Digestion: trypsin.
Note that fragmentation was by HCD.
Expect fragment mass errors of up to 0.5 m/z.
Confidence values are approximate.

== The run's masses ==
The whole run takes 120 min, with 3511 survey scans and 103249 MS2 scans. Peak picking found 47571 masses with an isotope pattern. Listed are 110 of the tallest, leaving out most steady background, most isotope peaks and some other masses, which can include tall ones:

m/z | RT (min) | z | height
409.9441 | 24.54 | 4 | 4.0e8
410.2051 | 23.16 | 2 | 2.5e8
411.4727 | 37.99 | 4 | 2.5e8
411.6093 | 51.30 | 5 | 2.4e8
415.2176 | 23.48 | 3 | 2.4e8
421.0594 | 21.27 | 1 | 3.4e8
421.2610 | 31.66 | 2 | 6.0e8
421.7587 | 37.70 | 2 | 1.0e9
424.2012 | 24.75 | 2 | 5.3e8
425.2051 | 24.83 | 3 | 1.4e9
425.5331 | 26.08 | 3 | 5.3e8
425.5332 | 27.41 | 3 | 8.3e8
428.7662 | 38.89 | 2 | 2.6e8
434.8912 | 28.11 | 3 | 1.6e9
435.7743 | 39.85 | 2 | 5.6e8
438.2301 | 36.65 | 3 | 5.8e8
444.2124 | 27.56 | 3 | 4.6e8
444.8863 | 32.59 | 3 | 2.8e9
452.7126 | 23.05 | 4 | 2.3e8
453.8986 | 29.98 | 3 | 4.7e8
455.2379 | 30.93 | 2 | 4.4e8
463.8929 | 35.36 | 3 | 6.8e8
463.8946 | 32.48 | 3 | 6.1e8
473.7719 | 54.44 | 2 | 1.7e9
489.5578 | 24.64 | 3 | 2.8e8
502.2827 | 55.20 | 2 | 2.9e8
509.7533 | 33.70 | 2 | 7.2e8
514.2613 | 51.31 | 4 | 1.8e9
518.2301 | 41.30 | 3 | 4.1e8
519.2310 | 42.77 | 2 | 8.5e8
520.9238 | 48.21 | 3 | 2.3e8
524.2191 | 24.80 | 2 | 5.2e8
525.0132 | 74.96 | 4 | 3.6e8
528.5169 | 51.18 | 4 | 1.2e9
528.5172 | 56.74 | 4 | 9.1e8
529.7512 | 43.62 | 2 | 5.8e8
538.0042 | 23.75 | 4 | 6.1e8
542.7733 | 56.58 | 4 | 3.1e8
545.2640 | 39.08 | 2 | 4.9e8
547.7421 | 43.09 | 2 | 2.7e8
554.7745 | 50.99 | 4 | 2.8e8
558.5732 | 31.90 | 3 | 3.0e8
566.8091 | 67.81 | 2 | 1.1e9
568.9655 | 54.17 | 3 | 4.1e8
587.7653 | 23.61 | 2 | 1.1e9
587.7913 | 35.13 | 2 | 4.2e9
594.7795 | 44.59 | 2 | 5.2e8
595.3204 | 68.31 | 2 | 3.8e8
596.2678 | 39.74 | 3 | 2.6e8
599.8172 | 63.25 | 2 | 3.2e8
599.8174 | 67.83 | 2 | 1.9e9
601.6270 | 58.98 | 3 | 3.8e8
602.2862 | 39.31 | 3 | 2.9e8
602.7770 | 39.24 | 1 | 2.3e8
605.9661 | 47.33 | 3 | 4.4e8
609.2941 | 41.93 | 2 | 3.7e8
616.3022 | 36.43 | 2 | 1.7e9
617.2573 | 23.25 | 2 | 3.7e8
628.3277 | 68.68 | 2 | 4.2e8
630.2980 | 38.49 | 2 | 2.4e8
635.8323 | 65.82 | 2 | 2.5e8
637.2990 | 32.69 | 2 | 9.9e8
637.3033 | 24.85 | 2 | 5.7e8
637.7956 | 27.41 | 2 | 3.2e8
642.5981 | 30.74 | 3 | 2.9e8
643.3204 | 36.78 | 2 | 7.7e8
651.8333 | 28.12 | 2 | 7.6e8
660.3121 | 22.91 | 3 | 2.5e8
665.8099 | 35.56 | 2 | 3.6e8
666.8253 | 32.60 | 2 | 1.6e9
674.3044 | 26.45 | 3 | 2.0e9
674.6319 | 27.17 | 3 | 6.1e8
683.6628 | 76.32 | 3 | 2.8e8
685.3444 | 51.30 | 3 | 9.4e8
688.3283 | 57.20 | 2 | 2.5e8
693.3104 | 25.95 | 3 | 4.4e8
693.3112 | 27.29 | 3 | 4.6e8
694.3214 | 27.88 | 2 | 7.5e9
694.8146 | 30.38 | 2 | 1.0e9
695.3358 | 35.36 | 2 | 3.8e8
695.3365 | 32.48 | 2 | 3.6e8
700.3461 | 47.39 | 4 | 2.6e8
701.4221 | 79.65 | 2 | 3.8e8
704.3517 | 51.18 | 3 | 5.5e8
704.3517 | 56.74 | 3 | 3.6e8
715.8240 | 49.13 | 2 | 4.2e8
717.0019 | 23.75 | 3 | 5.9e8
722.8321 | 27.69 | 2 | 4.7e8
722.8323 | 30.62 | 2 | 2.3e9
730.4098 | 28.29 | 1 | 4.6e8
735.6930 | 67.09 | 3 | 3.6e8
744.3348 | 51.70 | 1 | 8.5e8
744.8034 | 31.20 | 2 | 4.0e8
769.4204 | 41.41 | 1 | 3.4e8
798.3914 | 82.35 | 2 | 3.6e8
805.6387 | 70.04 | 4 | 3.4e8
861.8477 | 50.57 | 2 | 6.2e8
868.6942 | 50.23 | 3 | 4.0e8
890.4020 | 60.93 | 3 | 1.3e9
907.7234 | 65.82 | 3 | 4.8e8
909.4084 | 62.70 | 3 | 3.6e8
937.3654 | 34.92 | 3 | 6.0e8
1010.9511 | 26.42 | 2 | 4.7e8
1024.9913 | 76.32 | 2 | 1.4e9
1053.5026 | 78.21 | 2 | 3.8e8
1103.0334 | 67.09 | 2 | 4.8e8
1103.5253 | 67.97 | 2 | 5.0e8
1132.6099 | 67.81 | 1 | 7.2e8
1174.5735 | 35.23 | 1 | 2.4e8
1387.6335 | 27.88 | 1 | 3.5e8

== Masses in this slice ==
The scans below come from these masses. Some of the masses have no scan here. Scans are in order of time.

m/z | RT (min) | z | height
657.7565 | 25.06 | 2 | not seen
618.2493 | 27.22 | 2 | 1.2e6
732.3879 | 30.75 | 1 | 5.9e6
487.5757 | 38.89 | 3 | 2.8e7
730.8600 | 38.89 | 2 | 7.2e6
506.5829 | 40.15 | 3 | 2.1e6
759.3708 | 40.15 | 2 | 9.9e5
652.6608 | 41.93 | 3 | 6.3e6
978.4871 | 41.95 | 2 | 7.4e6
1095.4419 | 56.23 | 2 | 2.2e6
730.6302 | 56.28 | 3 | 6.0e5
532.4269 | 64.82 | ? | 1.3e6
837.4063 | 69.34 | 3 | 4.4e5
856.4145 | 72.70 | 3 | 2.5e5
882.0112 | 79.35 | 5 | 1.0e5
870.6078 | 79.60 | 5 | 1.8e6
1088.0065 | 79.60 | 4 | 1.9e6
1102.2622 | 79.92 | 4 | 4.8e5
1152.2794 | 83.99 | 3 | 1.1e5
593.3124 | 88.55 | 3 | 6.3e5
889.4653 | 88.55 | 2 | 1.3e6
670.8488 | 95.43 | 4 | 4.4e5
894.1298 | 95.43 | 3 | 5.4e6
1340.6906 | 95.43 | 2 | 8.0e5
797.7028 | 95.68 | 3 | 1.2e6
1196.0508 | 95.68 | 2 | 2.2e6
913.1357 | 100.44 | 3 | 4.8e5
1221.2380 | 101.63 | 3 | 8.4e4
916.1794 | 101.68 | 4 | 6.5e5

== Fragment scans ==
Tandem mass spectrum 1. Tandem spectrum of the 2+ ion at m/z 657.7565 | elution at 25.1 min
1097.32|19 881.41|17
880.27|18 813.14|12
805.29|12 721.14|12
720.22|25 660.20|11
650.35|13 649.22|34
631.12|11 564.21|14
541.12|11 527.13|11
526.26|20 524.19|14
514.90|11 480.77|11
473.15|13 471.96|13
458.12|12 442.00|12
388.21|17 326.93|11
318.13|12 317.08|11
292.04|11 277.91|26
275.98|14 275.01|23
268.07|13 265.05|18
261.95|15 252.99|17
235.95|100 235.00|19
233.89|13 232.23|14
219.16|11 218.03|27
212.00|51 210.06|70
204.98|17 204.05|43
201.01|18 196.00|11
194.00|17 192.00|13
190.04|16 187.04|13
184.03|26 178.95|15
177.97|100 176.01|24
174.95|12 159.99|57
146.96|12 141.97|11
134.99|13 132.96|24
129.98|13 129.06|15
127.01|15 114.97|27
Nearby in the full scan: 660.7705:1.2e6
ID: GC[+57.0215]GC[+57.0215]C[+57.0215]ATC[+57.0215]ALGK
Estimated probability: 99%
Other possibilities: none close
Fragment matches: 146.96 is y1; 204.05 is y2; 317.08 is y3; 388.21 is y4; 649.22 is y6; 720.22 is y7; 880.27 is y8; 1097.32 is y10; 218.03 is b2; 275.01 is b3; 187.04 is y2-NH3; 190.04 is a2; 650.35 is y6 M+1; 721.14 is y7 M+1

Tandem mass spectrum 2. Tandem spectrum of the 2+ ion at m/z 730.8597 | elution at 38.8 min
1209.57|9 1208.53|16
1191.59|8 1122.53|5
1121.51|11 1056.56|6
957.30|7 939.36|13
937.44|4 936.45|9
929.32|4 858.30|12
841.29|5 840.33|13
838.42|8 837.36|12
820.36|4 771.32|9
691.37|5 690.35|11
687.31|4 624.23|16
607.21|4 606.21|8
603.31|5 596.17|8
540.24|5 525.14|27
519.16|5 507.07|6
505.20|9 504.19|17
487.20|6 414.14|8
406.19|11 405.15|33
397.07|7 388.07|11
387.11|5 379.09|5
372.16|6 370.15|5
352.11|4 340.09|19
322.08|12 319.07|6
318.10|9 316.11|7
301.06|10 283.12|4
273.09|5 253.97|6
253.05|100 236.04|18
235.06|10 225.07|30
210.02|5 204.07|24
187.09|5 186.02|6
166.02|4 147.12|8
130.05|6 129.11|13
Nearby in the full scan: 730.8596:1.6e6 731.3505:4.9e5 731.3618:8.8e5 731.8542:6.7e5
ID: DHSGQVFSVVSNGK
Estimated probability: 99%
Other possibilities: none close
Fragment matches: 147.12 is y1; 204.07 is y2; 318.10 is y3; 405.15 is y4; 504.19 is y5; 603.31 is y6; 690.35 is y7; 837.36 is y8; 936.45 is y9; 1121.51 is y11; 1208.53 is y12; 253.05 is b2; 340.09 is b3; 397.07 is b4; 525.14 is b5; 624.23 is b6; 771.32 is b7; 858.30 is b8; 957.30 is b9; 1056.56 is b10; 129.11 is y1-H2O; 186.02 is y2-H2O; 301.06 is y3-NH3; 387.11 is y4-H2O; 388.07 is y4-NH3; 487.20 is y5-NH3; 820.36 is y8-NH3; 1191.59 is y12-NH3; 235.06 is b2-H2O; 236.04 is b2-NH3; 322.08 is b3-H2O; 379.09 is b4-H2O; 507.07 is b5-H2O; 606.21 is b6-H2O; 840.33 is b8-H2O; 939.36 is b9-H2O; 225.07 is a2; 596.17 is a6; 929.32 is a9; 406.19 is y4 M+1; 691.37 is y7 M+1; 838.42 is y8 M+1; 937.44 is y9 M+1; 1122.53 is y11 M+1; 1209.57 is y12 M+1

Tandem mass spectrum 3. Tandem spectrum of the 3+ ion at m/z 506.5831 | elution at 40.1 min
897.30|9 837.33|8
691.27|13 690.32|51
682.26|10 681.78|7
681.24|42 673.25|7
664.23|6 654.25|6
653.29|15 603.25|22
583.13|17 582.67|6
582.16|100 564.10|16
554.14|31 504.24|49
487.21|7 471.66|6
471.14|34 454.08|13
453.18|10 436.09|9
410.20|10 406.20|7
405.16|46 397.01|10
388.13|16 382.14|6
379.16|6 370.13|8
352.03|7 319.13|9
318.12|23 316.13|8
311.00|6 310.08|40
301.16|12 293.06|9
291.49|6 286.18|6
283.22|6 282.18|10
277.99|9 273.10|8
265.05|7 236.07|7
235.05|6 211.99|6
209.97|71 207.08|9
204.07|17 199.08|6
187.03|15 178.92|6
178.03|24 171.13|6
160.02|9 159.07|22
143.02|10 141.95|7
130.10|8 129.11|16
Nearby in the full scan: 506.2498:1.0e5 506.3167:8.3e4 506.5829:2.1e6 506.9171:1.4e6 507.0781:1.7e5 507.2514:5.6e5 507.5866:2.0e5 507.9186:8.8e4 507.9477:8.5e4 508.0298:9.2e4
Against scan 2, the neutral mass is about 57.02 Da heavier. Shared peaks include scan 2's y2, y3, y4, y5, y6, y7 and y8. Shifted by that mass: scan 2's b2 to 310.08, b3 to 397.01, b4 to 454.08, b5 to 582.16, b6 to 681.24.
ID: [+57.0215]-DHSGQVFSVVSNGK
Estimated probability: 65%
Other possibilities: DH[+57.0215]SGQVFSVVSNGK, probability 10%
The fragments leave the site open.
Fragment matches for the leading candidate: 204.07 is y2; 318.12 is y3; 405.16 is y4; 504.24 is y5; 603.25 is y6; 690.32 is y7; 837.33 is y8; 310.08 is b2; 397.01 is b3; 199.08 is b3^2+; 454.08 is b4; 582.16 is b5; 681.24 is b6; 129.11 is y1-H2O; 187.03 is y2-NH3; 301.16 is y3-NH3; 388.13 is y4-NH3; 487.21 is y5-NH3; 410.20 is y8-H2O^2+; 379.16 is b3-H2O; 436.09 is b4-H2O; 564.10 is b5-H2O; 897.30 is b8-H2O; 554.14 is a5; 653.29 is a6; 406.20 is y4 M+1; 691.27 is y7 M+1

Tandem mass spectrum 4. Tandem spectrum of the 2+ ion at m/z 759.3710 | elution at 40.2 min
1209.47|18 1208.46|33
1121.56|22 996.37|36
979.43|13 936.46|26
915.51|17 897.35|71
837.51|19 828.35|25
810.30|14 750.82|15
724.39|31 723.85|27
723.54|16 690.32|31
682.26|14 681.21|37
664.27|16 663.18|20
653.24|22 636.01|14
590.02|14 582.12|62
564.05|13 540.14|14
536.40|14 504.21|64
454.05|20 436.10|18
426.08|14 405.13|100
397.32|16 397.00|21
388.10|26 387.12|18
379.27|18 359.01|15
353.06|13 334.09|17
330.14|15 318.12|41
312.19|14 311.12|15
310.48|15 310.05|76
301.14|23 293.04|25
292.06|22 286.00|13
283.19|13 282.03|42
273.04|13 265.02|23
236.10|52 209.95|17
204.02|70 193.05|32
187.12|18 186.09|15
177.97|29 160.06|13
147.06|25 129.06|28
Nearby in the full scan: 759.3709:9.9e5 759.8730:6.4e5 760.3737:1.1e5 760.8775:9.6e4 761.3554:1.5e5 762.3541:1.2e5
Relative to scan 2, the neutral mass is about 57.02 Da heavier. Recurring here: scan 2's y3, y4, y5, y7, y8, y9, y11 and y12. Moved by the same mass: that scan's b2 to 310.05, b3 to 397.00, b4 to 454.05, b5 to 582.12, b6 to 681.21.
ID: [+57.0215]-DHSGQVFSVVSNGK
Estimated probability: 60%
Other possibilities: DH[+57.0215]SGQVFSVVSNGK, probability 10%
The fragments leave the site open.
Fragment matches for the leading candidate: 147.06 is y1; 204.02 is y2; 318.12 is y3; 405.13 is y4; 504.21 is y5; 690.32 is y7; 837.51 is y8; 936.46 is y9; 1121.56 is y11; 1208.46 is y12; 310.05 is b2; 397.00 is b3; 454.05 is b4; 582.12 is b5; 681.21 is b6; 828.35 is b7; 129.06 is y1-H2O; 186.09 is y2-H2O; 301.14 is y3-NH3; 387.12 is y4-H2O; 388.10 is y4-NH3; 292.06 is b2-H2O; 436.10 is b4-H2O; 663.18 is b6-H2O; 810.30 is b7-H2O; 897.35 is b8-H2O; 996.37 is b9-H2O; 282.03 is a2; 426.08 is a4; 653.24 is a6; 682.26 is b6 M+1; 1209.47 is y12 M+1

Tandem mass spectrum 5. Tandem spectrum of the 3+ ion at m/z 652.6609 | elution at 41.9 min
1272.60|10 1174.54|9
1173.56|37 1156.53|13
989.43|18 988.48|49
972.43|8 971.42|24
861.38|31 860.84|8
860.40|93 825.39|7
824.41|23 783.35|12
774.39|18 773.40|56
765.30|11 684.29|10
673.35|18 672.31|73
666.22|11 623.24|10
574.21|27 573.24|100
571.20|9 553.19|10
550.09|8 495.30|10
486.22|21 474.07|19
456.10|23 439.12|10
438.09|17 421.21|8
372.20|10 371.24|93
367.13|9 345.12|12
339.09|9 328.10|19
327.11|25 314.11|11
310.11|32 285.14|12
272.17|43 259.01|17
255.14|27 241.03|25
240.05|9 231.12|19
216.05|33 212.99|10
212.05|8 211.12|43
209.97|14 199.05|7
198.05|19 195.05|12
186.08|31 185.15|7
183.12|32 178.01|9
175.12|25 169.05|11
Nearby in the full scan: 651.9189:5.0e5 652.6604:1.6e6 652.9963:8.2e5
ID: EESQPLVGQQSTVSDVPR
Estimated probability: 99%
Other possibilities: none close
Fragment matches: 175.12 is y1; 272.17 is y2; 371.24 is y3; 186.08 is y3^2+; 486.22 is y4; 573.24 is y5; 672.31 is y6; 773.40 is y7; 860.40 is y8; 988.48 is y9; 1173.56 is y11; 1272.60 is y12; 259.01 is b2; 474.07 is b4; 571.20 is b5; 684.29 is b6; 783.35 is b7; 421.21 is b8^2+; 255.14 is y2-NH3; 971.42 is y9-NH3; 1156.53 is y11-NH3; 241.03 is b2-H2O; 456.10 is b4-H2O; 553.19 is b5-H2O; 666.22 is b6-H2O; 765.30 is b7-H2O; 231.12 is a2; 372.20 is y3 M+1; 574.21 is y5 M+1; 673.35 is y6 M+1; 774.39 is y7 M+1; 972.43 is y9-NH3 M+1; 989.43 is y9 M+1; 1174.54 is y11 M+1

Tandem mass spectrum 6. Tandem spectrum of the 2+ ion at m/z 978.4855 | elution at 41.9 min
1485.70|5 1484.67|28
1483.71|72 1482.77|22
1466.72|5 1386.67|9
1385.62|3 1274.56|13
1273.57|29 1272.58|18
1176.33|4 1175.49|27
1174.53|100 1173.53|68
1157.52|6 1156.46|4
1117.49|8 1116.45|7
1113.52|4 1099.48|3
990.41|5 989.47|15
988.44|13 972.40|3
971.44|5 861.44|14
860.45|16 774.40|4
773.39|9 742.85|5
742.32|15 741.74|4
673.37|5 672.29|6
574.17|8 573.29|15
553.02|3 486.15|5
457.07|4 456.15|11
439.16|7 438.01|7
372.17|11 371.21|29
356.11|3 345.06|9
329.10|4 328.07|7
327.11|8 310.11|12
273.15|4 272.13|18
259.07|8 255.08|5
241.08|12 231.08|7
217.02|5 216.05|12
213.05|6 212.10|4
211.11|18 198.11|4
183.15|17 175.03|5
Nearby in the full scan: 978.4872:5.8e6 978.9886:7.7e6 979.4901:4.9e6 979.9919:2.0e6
Same neutral mass as scan 5, at another charge and at about the same time. Shared peaks include scan 5's y4, y5, y6, y7, y8, y9, y11 and y12.
ID: EESQPLVGQQSTVSDVPR
Estimated probability: 99%
Other possibilities: none close
Fragment matches: 175.03 is y1; 272.13 is y2; 371.21 is y3; 486.15 is y4; 573.29 is y5; 672.29 is y6; 773.39 is y7; 860.45 is y8; 988.44 is y9; 1116.45 is y10; 1173.53 is y11; 1272.58 is y12; 1385.62 is y13; 1482.77 is y14; 742.32 is y14^2+; 259.07 is b2; 255.08 is y2-NH3; 971.44 is y9-NH3; 1099.48 is y10-NH3; 1156.46 is y11-NH3; 241.08 is b2-H2O; 456.15 is b4-H2O; 231.08 is a2; 774.40 is y7 M+1; 972.40 is y9-NH3 M+1

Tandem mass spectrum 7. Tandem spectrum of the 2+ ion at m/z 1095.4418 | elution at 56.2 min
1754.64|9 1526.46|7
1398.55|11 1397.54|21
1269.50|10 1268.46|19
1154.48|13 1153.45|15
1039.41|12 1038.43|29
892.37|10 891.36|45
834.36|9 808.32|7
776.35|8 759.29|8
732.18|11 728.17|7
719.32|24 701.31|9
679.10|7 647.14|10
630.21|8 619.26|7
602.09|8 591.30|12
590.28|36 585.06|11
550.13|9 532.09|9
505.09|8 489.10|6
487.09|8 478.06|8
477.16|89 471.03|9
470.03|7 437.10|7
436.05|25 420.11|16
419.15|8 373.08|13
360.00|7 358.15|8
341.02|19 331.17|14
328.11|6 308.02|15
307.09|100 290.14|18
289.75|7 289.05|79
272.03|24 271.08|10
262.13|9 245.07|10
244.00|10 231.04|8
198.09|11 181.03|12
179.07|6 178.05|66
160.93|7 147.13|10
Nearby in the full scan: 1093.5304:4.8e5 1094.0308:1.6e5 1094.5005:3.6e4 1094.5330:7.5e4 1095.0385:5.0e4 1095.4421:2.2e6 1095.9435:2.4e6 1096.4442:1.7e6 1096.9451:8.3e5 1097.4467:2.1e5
ID: C[+57.0215]QFNNEEDDFGDEIGIC[+57.0215]K
Estimated probability: 99%
Other possibilities: none close
Fragment matches: 147.13 is y1; 307.09 is y2; 420.11 is y3; 477.16 is y4; 590.28 is y5; 719.32 is y6; 834.36 is y7; 891.36 is y8; 1038.43 is y9; 1153.45 is y10; 1268.46 is y11; 1397.54 is y12; 1526.46 is y13; 1754.64 is y15; 289.05 is b2; 436.05 is b3; 550.13 is b4; 701.31 is y6-H2O; 271.08 is b2-H2O; 272.03 is b2-NH3; 419.15 is b3-NH3; 532.09 is b4-H2O; 647.14 is b5-NH3; 776.35 is b6-NH3; 437.10 is b3 M+1; 478.06 is y4 M+1; 591.30 is y5 M+1; 892.37 is y8 M+1; 1039.41 is y9 M+1; 1154.48 is y10 M+1; 1269.50 is y11 M+1; 1398.55 is y12 M+1

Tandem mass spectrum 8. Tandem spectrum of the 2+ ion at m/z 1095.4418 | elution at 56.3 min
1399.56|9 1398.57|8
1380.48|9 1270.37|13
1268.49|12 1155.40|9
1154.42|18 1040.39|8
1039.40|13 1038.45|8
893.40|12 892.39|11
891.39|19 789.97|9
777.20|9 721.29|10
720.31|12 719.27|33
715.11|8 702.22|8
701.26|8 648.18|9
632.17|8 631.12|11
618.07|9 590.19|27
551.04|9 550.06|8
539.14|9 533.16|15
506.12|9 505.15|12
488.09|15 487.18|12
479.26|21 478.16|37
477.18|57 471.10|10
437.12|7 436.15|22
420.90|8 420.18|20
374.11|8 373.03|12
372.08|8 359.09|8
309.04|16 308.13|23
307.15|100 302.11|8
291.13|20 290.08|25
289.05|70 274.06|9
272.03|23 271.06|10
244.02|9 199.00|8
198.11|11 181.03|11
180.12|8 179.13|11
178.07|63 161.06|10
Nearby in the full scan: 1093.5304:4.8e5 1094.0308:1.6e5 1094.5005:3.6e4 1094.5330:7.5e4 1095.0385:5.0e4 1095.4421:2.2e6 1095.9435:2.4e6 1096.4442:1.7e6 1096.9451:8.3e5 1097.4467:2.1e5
The same precursor as scan 7 and at about the same time. The peaks in common include scan 7's y2, y3, y4, y5, y6, y8, y9 and y11.
ID: C[+57.0215]QFNNEEDDFGDEIGIC[+57.0215]K
Estimated probability: 99%
Other possibilities: none close
Fragment matches: 307.15 is y2; 420.18 is y3; 477.18 is y4; 590.19 is y5; 719.27 is y6; 891.39 is y8; 1038.45 is y9; 1268.49 is y11; 289.05 is b2; 436.15 is b3; 550.06 is b4; 701.26 is y6-H2O; 702.22 is y6-NH3; 1380.48 is y12-NH3; 271.06 is b2-H2O; 272.03 is b2-NH3; 533.16 is b4-NH3; 437.12 is b3 M+1; 720.31 is y6 M+1; 892.39 is y8 M+1

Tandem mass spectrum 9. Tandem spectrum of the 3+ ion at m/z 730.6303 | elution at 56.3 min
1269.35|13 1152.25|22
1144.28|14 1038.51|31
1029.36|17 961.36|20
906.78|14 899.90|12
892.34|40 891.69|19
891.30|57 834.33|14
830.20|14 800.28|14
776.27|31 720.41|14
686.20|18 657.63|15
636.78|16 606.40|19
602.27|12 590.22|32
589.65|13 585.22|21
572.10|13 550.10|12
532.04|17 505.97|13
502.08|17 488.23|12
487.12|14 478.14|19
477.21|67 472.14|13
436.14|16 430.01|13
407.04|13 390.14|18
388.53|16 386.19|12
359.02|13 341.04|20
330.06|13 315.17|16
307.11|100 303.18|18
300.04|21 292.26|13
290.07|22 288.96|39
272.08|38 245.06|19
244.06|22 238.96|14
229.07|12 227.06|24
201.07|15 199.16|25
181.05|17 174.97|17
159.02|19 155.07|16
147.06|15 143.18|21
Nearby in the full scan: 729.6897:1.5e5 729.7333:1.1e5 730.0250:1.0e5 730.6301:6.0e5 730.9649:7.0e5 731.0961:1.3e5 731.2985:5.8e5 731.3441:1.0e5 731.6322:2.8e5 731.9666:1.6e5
Same neutral mass as scan 7, at another charge and at about the same time. Recurring here: scan 7's b4, y1, y2, y4, y5, y7, y8 and y9.
ID: C[+57.0215]QFNNEEDDFGDEIGIC[+57.0215]K
Estimated probability: 99%
Other possibilities: none close
Fragment matches: 147.06 is y1; 307.11 is y2; 477.21 is y4; 590.22 is y5; 834.33 is y7; 891.30 is y8; 1038.51 is y9; 288.96 is b2; 436.14 is b3; 550.10 is b4; 1152.25 is b9; 272.08 is b2-NH3; 532.04 is b4-H2O; 776.27 is b6-NH3; 478.14 is y4 M+1

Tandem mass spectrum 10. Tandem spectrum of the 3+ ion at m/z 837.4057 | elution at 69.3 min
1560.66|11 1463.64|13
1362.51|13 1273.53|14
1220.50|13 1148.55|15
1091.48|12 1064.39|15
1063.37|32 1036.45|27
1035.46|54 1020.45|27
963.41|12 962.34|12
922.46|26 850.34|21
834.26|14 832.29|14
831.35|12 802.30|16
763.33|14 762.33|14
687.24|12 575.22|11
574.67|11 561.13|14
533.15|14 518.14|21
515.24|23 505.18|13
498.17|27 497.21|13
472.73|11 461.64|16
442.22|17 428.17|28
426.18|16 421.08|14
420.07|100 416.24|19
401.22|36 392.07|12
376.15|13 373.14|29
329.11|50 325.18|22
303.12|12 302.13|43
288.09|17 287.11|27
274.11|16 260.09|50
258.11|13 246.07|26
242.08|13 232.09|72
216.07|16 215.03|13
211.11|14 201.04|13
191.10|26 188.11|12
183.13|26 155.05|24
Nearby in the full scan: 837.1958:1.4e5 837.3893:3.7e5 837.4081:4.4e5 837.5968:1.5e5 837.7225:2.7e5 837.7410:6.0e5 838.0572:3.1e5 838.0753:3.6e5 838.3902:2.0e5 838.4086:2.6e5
ID: HPDPTTLC[+57.0215]LIAAEAGLSEEETQK
Estimated probability: 99%
Other possibilities: none close
Fragment matches: 376.15 is y3; 505.18 is y4; 850.34 is y7; 963.41 is y8; 1020.45 is y9; 1091.48 is y10; 1220.50 is y11; 1362.51 is y13; 325.18 is b6^2+; 762.33 is b7; 922.46 is b8; 461.64 is b8^2+; 1035.46 is b9; 518.14 is b9^2+; 1148.55 is b10; 574.67 is b10^2+; 258.11 is y2-NH3; 832.29 is y7-H2O; 1036.45 is b9 M+1

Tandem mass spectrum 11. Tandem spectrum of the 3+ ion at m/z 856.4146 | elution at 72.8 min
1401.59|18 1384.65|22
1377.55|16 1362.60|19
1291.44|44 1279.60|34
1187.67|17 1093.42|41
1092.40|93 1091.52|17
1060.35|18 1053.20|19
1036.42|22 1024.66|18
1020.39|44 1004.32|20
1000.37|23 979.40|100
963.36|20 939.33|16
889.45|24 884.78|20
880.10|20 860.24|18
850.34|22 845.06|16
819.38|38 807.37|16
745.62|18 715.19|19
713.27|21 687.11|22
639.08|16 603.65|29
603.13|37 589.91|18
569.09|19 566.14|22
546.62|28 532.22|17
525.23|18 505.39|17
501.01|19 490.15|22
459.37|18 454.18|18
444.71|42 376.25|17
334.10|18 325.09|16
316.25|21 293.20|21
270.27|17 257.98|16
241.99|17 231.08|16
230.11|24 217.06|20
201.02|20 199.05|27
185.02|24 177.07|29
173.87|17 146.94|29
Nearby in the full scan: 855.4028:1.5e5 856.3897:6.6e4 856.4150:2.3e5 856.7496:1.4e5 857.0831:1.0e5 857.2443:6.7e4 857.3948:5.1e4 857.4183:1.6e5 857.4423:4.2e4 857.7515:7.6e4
ID: H[+57.0215]PDPTTLC[+57.0215]LIAAEAGLSEEETQK
Estimated probability: 40%
Other possibilities: [+57.0215]-HPDPTTLC[+57.0215]LIAAEAGLSEEETQK, probability 15%; HPD[+57.0215]PTTLC[+57.0215]LIAAEAGLSEEETQK, probability 10%
The fragments leave the site open.
Fragment matches for the leading candidate: 146.94 is y1; 376.25 is y3; 850.34 is y7; 963.36 is y8; 1020.39 is y9; 1091.52 is y10; 1291.44 is y12; 1362.60 is y13; 819.38 is b7; 979.40 is b8; 490.15 is b8^2+; 1092.40 is b9; 603.13 is b10^2+; 639.08 is b11^2+; 546.62 is b9^2+ or y10^2+; 1093.42 is b9 M+1

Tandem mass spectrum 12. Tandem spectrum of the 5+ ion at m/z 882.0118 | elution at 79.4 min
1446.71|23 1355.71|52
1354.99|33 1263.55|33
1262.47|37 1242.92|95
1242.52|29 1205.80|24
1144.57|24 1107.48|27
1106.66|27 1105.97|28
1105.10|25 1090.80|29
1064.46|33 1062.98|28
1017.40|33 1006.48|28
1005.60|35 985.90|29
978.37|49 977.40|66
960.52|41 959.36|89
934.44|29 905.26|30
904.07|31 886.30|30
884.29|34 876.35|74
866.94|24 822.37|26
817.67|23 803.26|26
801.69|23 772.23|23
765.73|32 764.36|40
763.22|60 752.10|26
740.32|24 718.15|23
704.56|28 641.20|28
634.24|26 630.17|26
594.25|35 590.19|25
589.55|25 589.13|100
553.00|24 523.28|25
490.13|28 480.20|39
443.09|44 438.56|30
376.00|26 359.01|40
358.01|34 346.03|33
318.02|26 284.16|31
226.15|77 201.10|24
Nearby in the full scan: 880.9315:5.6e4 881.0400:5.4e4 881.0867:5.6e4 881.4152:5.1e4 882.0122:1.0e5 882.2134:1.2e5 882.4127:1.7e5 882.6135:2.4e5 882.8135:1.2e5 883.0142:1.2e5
ID: no confident match

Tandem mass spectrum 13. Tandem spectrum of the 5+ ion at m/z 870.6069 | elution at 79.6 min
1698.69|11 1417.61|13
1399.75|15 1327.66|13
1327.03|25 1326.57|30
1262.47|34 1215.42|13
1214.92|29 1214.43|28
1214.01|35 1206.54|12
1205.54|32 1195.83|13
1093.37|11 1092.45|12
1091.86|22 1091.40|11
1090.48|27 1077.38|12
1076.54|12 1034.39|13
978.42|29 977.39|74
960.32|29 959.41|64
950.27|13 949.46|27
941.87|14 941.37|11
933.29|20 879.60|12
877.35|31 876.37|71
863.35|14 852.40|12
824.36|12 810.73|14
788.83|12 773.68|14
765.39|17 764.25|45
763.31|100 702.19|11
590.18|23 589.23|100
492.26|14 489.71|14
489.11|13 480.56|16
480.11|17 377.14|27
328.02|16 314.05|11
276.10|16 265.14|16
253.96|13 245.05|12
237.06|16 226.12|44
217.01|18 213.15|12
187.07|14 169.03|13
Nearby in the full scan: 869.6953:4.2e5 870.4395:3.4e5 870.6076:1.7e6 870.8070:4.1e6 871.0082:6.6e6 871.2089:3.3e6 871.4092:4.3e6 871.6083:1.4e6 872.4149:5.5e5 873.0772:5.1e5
ID: RPC[+57.0215]FSDLTLDETYVPKPFDGESFTFHADIC[+57.0215]TLPDTEK
Estimated probability: 99%
Other possibilities: none close
Fragment matches: 276.10 is y2; 377.14 is y3; 492.26 is y4; 589.23 is y5; 702.19 is y6; 1076.54 is y9; 1262.47 is y11; 824.36 is y14^2+; 941.37 is y16^2+; 1034.39 is y18^2+; 1214.01 is y21^2+; 1326.57 is y23^2+; 763.31 is b6; 876.37 is b7; 977.39 is b8; 489.71 is b8^2+; 1090.48 is b9; 1205.54 is b10; 237.06 is b2-NH3; 959.41 is b8-H2O; 1417.61 is b12-H2O; 226.12 is a2; 852.40 is y22^3+ or b22^3+; 1091.86 is y19^2+ or b28^3+; 590.18 is y5 M+1; 764.25 is b6 M+1; 877.35 is b7 M+1; 960.32 is b8-H2O M+1; 978.42 is b8 M+1; 1091.40 is b9 M+1; 1206.54 is b10 M+1

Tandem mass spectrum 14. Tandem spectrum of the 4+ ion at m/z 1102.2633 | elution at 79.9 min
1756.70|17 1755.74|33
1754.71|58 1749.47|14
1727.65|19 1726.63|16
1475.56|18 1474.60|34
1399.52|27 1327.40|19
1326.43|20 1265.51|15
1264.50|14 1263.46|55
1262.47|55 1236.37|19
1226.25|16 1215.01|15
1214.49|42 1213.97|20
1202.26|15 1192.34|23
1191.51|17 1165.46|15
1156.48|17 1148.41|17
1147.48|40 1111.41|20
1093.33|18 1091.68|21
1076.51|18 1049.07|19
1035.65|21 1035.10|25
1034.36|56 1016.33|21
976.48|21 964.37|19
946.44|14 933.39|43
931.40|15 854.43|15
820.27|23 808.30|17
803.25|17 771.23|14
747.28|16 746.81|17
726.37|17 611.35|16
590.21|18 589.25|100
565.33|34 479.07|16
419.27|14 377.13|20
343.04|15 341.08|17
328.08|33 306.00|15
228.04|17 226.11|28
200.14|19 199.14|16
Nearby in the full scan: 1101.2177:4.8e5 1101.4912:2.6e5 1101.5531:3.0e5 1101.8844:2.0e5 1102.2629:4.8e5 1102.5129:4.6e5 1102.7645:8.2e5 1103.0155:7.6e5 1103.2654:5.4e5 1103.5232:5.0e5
ID: [+57.0215]-RPC[+57.0215]FSDLTLDETYVPKPFDGESFTFHADIC[+57.0215]TLPDTEK
Estimated probability: 40%
Other possibilities: RPC[+57.0215]FSD[+57.0215]LTLDETYVPKPFDGESFTFHADIC[+57.0215]TLPDTEK, probability 15%
The fragments leave the site open.
Fragment matches for the leading candidate: 377.13 is y3; 589.25 is y5; 1076.51 is y9; 1191.51 is y10; 1399.52 is y12; 1165.46 is y20^2+; 1214.49 is y21^2+; 1326.43 is y23^2+; 820.27 is b6; 933.39 is b7; 1147.48 is b9; 746.81 is b12^2+; 1754.71 is b14; 946.44 is y8-NH3; 1156.48 is y20-H2O^2+; 1016.33 is b8-H2O; 1474.60 is b12-H2O; 803.25 is y7 or b6-NH3; 1034.36 is b8 or y18^2+; 1049.07 is y27^3+ or b26^3+; 1262.47 is y11 or b10; 590.21 is y5 M+1; 1148.41 is b9 M+1; 1755.74 is b14 M+1

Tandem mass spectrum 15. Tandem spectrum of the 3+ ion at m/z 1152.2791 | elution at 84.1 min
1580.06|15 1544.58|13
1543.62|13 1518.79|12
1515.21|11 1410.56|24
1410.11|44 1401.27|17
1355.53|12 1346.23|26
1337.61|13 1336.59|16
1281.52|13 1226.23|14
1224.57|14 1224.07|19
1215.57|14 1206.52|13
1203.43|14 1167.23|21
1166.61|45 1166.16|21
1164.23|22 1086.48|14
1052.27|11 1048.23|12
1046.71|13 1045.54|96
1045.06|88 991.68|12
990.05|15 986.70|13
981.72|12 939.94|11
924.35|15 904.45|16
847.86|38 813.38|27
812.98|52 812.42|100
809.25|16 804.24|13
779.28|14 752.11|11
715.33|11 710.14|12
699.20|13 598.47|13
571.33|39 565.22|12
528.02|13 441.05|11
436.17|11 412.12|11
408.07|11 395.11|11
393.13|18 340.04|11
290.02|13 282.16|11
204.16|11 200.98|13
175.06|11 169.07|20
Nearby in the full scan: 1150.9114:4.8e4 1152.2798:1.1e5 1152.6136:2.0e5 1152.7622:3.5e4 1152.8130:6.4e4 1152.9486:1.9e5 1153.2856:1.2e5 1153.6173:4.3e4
ID: EAPAGPLEEDDLEPLALAPPPAPRPPQDLIGLR
Estimated probability: 99%
Other possibilities: none close
Fragment matches: 175.06 is y1; 571.33 is y5; 812.42 is y15^2+; 847.86 is y16^2+; 904.45 is y17^2+; 939.94 is y18^2+; 1045.54 is y20^2+; 1166.61 is y22^2+; 1281.52 is y24^2+; 1410.11 is y26^2+; 1515.21 is y28^2+; 200.98 is b2; 1224.57 is b24^2+; 408.07 is y7^2+ or b5-H2O

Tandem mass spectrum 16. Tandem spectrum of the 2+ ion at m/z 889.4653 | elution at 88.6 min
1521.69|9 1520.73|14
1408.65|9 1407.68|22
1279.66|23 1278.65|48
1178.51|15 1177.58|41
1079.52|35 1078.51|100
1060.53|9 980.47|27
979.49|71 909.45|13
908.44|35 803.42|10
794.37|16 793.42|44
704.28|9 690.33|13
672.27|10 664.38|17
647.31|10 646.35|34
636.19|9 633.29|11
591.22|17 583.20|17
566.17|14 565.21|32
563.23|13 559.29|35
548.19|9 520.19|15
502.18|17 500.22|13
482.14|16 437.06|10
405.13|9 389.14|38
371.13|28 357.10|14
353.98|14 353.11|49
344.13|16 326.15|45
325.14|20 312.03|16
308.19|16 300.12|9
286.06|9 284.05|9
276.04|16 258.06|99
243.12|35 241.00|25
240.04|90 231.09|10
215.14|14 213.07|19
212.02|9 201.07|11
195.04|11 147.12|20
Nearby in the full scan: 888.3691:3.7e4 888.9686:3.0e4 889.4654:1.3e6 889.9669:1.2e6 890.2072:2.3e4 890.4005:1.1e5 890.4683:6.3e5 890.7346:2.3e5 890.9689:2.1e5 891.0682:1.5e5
ID: EQLETVVADFSGLLEK
Estimated probability: 99%
Other possibilities: none close
Fragment matches: 147.12 is y1; 276.04 is y2; 389.14 is y3; 502.18 is y4; 559.29 is y5; 646.35 is y6; 793.42 is y7; 908.44 is y8; 979.49 is y9; 1078.51 is y10; 1177.58 is y11; 1278.65 is y12; 1407.68 is y13; 704.28 is y13^2+; 1520.73 is y14; 258.06 is b2; 371.13 is b3; 500.22 is b4; 1060.53 is y10-H2O; 240.04 is b2-H2O; 353.11 is b3-H2O; 482.14 is b4-H2O; 583.20 is b5-H2O; 672.27 is a6; 353.98 is b3-H2O M+1; 647.31 is y6 M+1; 794.37 is y7 M+1; 909.45 is y8 M+1; 980.47 is y9 M+1; 1079.52 is y10 M+1; 1178.51 is y11 M+1; 1279.66 is y12 M+1; 1408.65 is y13 M+1; 1521.69 is y14 M+1

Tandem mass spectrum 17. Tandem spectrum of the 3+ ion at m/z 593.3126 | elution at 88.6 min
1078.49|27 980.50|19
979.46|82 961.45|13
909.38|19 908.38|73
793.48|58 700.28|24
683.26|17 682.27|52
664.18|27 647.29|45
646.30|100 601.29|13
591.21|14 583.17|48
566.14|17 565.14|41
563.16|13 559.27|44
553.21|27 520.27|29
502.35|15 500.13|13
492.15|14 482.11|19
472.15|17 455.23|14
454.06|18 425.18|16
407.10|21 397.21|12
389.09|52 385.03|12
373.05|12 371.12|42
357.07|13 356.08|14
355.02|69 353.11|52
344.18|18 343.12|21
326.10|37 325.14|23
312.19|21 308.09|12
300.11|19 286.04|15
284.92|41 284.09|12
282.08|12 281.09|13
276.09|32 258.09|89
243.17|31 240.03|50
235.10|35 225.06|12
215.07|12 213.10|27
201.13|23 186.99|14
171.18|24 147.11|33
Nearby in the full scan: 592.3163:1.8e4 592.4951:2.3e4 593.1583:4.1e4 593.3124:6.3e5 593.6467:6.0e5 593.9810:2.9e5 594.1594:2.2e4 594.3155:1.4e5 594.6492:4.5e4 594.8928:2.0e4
Same neutral mass as scan 16, at another charge and at about the same time. The peaks in common include that scan's y3, y4, y5, y6, y7, y8, y9 and y10.
ID: EQLETVVADFSGLLEK
Estimated probability: 99%
Other possibilities: none close
Fragment matches: 147.11 is y1; 276.09 is y2; 389.09 is y3; 502.35 is y4; 559.27 is y5; 646.30 is y6; 793.48 is y7; 397.21 is y7^2+; 908.38 is y8; 979.46 is y9; 1078.49 is y10; 258.09 is b2; 371.12 is b3; 500.13 is b4; 700.28 is b6; 961.45 is y9-H2O; 240.03 is b2-H2O; 353.11 is b3-H2O; 482.11 is b4-H2O; 583.17 is b5-H2O; 682.27 is b6-H2O; 343.12 is a3; 472.15 is a4; 601.29 is b5 or b11-H2O^2+; 647.29 is y6 M+1; 909.38 is y8 M+1; 980.50 is y9 M+1

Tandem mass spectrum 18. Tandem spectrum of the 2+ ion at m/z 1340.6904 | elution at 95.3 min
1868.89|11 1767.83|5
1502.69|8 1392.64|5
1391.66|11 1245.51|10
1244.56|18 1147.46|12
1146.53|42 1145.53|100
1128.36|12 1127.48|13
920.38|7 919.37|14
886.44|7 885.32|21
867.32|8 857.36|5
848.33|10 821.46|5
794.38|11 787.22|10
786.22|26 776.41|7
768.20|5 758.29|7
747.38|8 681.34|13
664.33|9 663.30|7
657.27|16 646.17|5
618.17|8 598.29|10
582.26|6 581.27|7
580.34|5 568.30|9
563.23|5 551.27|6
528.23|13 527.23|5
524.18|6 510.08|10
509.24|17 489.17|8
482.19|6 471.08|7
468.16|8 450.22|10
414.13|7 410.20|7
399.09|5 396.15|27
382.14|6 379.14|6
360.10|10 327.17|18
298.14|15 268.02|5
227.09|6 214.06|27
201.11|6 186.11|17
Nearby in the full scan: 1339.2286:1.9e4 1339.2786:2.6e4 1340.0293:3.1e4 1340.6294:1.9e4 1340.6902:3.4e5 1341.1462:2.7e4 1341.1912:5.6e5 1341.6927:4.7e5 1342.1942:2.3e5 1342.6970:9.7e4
ID: NVLSIATITFTQFVPEATEEEVNK
Estimated probability: 99%
Other possibilities: none close
Fragment matches: 360.10 is y3; 489.17 is y4; 618.17 is y5; 747.38 is y6; 848.33 is y7; 919.37 is y8; 1145.53 is y10; 1244.56 is y11; 1391.66 is y12; 1767.83 is y15; 1868.89 is y16; 214.06 is b2; 327.17 is b3; 414.13 is b4; 527.23 is b5; 598.29 is b6; 1127.48 is y10-H2O; 1502.69 is y13-NH3; 396.15 is b4-H2O; 509.24 is b5-H2O; 580.34 is b6-H2O; 581.27 is b6-NH3; 681.34 is b7-H2O; 794.38 is b8-H2O; 186.11 is a2; 920.38 is y8 M+1; 1128.36 is y10-H2O M+1; 1146.53 is y10 M+1; 1245.51 is y11 M+1; 1392.64 is y12 M+1

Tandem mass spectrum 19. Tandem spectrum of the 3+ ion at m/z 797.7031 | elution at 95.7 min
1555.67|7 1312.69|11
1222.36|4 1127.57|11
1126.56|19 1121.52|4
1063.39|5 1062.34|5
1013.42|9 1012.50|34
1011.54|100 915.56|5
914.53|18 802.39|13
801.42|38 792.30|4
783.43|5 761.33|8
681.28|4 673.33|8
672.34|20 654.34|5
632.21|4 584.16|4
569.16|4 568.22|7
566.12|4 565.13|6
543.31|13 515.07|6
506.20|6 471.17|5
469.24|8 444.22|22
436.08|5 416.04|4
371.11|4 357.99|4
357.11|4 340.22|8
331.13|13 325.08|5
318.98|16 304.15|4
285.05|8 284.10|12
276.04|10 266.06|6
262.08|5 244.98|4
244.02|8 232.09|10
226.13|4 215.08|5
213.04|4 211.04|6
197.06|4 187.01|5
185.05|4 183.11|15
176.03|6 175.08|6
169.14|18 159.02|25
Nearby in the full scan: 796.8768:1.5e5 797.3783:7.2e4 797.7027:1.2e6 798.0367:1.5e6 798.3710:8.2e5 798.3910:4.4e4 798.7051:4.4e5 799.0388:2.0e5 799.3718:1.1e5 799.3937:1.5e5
ID: [+43.0058]-DC[+57.0215]PVSSFNEWDPLEEVIVGR
Estimated probability: 90%
Other possibilities: none close
Fragment matches: 175.08 is y1; 232.09 is y2; 331.13 is y3; 444.22 is y4; 543.31 is y5; 672.34 is y6; 801.42 is y7; 914.53 is y8; 1011.54 is y9; 506.20 is y9^2+; 1126.56 is y10; 1312.69 is y11; 1555.67 is y13; 318.98 is b2; 416.04 is b3; 515.07 is b4; 215.08 is y2-NH3; 654.34 is y6-H2O; 783.43 is y7-H2O; 584.16 is b5-H2O; 1062.34 is b9-NH3; 673.33 is y6 M+1; 802.39 is y7 M+1; 915.56 is y8 M+1; 1012.50 is y9 M+1; 1127.57 is y10 M+1

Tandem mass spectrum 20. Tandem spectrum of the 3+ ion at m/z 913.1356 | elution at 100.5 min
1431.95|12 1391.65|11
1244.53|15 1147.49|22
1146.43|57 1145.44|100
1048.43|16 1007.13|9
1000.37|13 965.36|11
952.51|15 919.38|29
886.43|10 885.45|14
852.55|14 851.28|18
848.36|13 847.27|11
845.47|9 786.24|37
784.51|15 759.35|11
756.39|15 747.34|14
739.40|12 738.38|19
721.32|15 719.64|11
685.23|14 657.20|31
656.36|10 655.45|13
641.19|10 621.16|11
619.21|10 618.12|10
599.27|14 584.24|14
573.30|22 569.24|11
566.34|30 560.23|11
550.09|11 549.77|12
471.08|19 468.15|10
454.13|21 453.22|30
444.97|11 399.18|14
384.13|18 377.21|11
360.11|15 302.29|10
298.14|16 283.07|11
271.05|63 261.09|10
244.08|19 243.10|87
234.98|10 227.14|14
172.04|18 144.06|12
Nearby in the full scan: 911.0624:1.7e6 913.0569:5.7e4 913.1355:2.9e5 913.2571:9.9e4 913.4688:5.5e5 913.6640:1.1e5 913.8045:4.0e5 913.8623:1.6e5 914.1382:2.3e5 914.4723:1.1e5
Against scan 18, this peptide measures about 57.02 Da heavier. Recurring here: that scan's y3, y5, y7, y8, y10, y11 and y12. Shifted by that mass: that scan's b2 to 271.05, b3 to 384.13, b5 to 584.24, b6 to 655.45.
ID: [+57.0215]-NVLSIATITFTQFVPEATEEEVNK
Estimated probability: 75%
Other possibilities: none close
Fragment matches: 261.09 is y2; 360.11 is y3; 618.12 is y5; 848.36 is y7; 919.38 is y8; 1048.43 is y9; 1145.44 is y10; 573.30 is y10^2+; 1244.53 is y11; 1391.65 is y12; 172.04 is b1; 271.05 is b2; 384.13 is b3; 584.24 is b5; 655.45 is b6; 756.39 is b7; 845.47 is b15^2+; 453.22 is b4-H2O; 566.34 is b5-H2O; 952.51 is b9-H2O; 144.06 is a1; 243.10 is a2 or y2-H2O; 738.38 is b7-H2O or b13-H2O^2+; 747.34 is y6 or b13^2+; 1146.43 is y10 M+1

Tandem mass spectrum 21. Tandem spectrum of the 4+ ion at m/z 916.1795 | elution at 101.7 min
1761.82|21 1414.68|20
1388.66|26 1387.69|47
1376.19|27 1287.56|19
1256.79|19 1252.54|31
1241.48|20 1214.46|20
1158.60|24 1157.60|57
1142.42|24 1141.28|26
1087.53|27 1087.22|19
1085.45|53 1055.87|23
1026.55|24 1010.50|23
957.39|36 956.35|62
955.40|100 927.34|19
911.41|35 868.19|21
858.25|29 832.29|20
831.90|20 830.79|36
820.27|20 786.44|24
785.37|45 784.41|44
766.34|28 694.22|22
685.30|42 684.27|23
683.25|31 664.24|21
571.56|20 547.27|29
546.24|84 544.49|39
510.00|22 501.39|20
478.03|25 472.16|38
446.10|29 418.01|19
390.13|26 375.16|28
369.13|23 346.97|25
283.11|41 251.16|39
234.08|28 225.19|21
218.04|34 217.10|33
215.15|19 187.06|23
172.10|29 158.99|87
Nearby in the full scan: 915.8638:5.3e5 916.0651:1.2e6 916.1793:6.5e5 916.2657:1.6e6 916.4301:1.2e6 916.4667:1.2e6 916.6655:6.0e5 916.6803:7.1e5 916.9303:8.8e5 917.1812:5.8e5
ID: SHC[+57.0215]SPETGVWVTLGC[+57.0215]EVFDITEFVDIHPGGTSK
Estimated probability: 90%
Other possibilities: none close
Fragment matches: 234.08 is y2; 546.24 is y6; 683.25 is y7; 911.41 is y9; 1010.50 is y10; 1157.60 is y11; 1387.69 is y13; 472.16 is b4; 955.40 is b9; 571.56 is b10^2+; 1376.19 is b24^2+; 217.10 is y2-NH3; 375.16 is y4-NH3; 225.19 is b2 or y5^2+; 158.99 is imm. W; 547.27 is y6 M+1; 956.35 is b9 M+1; 1158.60 is y11 M+1; 1388.66 is y13 M+1

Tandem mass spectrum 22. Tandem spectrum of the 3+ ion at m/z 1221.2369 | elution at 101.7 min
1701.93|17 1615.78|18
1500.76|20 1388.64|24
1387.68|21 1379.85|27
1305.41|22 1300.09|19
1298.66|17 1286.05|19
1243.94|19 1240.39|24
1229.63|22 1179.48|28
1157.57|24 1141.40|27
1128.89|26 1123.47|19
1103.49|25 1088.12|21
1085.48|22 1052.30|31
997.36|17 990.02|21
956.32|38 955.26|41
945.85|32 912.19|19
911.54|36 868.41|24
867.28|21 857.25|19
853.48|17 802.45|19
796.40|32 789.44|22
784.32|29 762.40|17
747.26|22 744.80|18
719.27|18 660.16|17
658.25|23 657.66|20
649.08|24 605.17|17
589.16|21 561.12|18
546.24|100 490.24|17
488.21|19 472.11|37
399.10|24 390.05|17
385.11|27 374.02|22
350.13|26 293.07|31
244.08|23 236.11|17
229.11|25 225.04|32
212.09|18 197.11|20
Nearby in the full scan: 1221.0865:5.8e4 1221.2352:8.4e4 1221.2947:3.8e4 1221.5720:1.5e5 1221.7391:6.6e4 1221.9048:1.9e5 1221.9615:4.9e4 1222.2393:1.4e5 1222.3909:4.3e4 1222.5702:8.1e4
The same neutral mass as scan 21, at another charge and at about the same time. The peaks in common include scan 21's b4, y6, y9, y11 and y13.
ID: SHC[+57.0215]SPETGVWVTLGC[+57.0215]EVFDITEFVDIHPGGTSK
Estimated probability: 90%
Other possibilities: none close
Fragment matches: 546.24 is y6; 796.40 is y8; 911.54 is y9; 1157.57 is y11; 1387.68 is y13; 1500.76 is y14; 1615.78 is y15; 225.04 is b2; 385.11 is b3; 472.11 is b4; 350.13 is b6^2+; 1141.40 is b10; 1240.39 is b11; 1123.47 is b10-H2O; 1179.48 is b21-H2O^2+; 955.26 is b9 or y26^3+

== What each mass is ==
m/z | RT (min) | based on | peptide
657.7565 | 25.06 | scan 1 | GC[+57.0215]GC[+57.0215]C[+57.0215]ATC[+57.0215]ALGK
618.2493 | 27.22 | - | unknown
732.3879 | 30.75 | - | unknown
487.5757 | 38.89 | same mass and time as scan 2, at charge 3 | DHSGQVFSVVSNGK
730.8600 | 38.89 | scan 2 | DHSGQVFSVVSNGK
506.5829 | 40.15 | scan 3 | [+57.0215]-DHSGQVFSVVSNGK (uncertain)
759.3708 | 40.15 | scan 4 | [+57.0215]-DHSGQVFSVVSNGK (uncertain)
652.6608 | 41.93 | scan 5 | EESQPLVGQQSTVSDVPR
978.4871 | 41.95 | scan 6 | EESQPLVGQQSTVSDVPR
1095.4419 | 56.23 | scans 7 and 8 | C[+57.0215]QFNNEEDDFGDEIGIC[+57.0215]K
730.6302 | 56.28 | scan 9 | C[+57.0215]QFNNEEDDFGDEIGIC[+57.0215]K
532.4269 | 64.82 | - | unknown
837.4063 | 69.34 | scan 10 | HPDPTTLC[+57.0215]LIAAEAGLSEEETQK
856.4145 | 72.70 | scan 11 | H[+57.0215]PDPTTLC[+57.0215]LIAAEAGLSEEETQK (only a guess)
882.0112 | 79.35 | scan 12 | unknown
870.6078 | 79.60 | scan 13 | RPC[+57.0215]FSDLTLDETYVPKPFDGESFTFHADIC[+57.0215]TLPDTEK
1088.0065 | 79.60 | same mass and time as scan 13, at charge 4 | RPC[+57.0215]FSDLTLDETYVPKPFDGESFTFHADIC[+57.0215]TLPDTEK
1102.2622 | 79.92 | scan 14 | [+57.0215]-RPC[+57.0215]FSDLTLDETYVPKPFDGESFTFHADIC[+57.0215]TLPDTEK (only a guess)
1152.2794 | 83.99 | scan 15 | EAPAGPLEEDDLEPLALAPPPAPRPPQDLIGLR
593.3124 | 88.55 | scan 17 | EQLETVVADFSGLLEK
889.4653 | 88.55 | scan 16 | EQLETVVADFSGLLEK
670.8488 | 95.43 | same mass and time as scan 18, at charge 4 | NVLSIATITFTQFVPEATEEEVNK
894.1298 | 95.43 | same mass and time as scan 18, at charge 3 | NVLSIATITFTQFVPEATEEEVNK
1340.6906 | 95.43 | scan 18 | NVLSIATITFTQFVPEATEEEVNK
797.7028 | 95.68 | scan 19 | [+43.0058]-DC[+57.0215]PVSSFNEWDPLEEVIVGR
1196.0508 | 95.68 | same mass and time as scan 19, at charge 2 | [+43.0058]-DC[+57.0215]PVSSFNEWDPLEEVIVGR
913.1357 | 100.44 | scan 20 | [+57.0215]-NVLSIATITFTQFVPEATEEEVNK (uncertain)
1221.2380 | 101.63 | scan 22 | SHC[+57.0215]SPETGVWVTLGC[+57.0215]EVFDITEFVDIHPGGTSK
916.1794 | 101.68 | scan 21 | SHC[+57.0215]SPETGVWVTLGC[+57.0215]EVFDITEFVDIHPGGTSK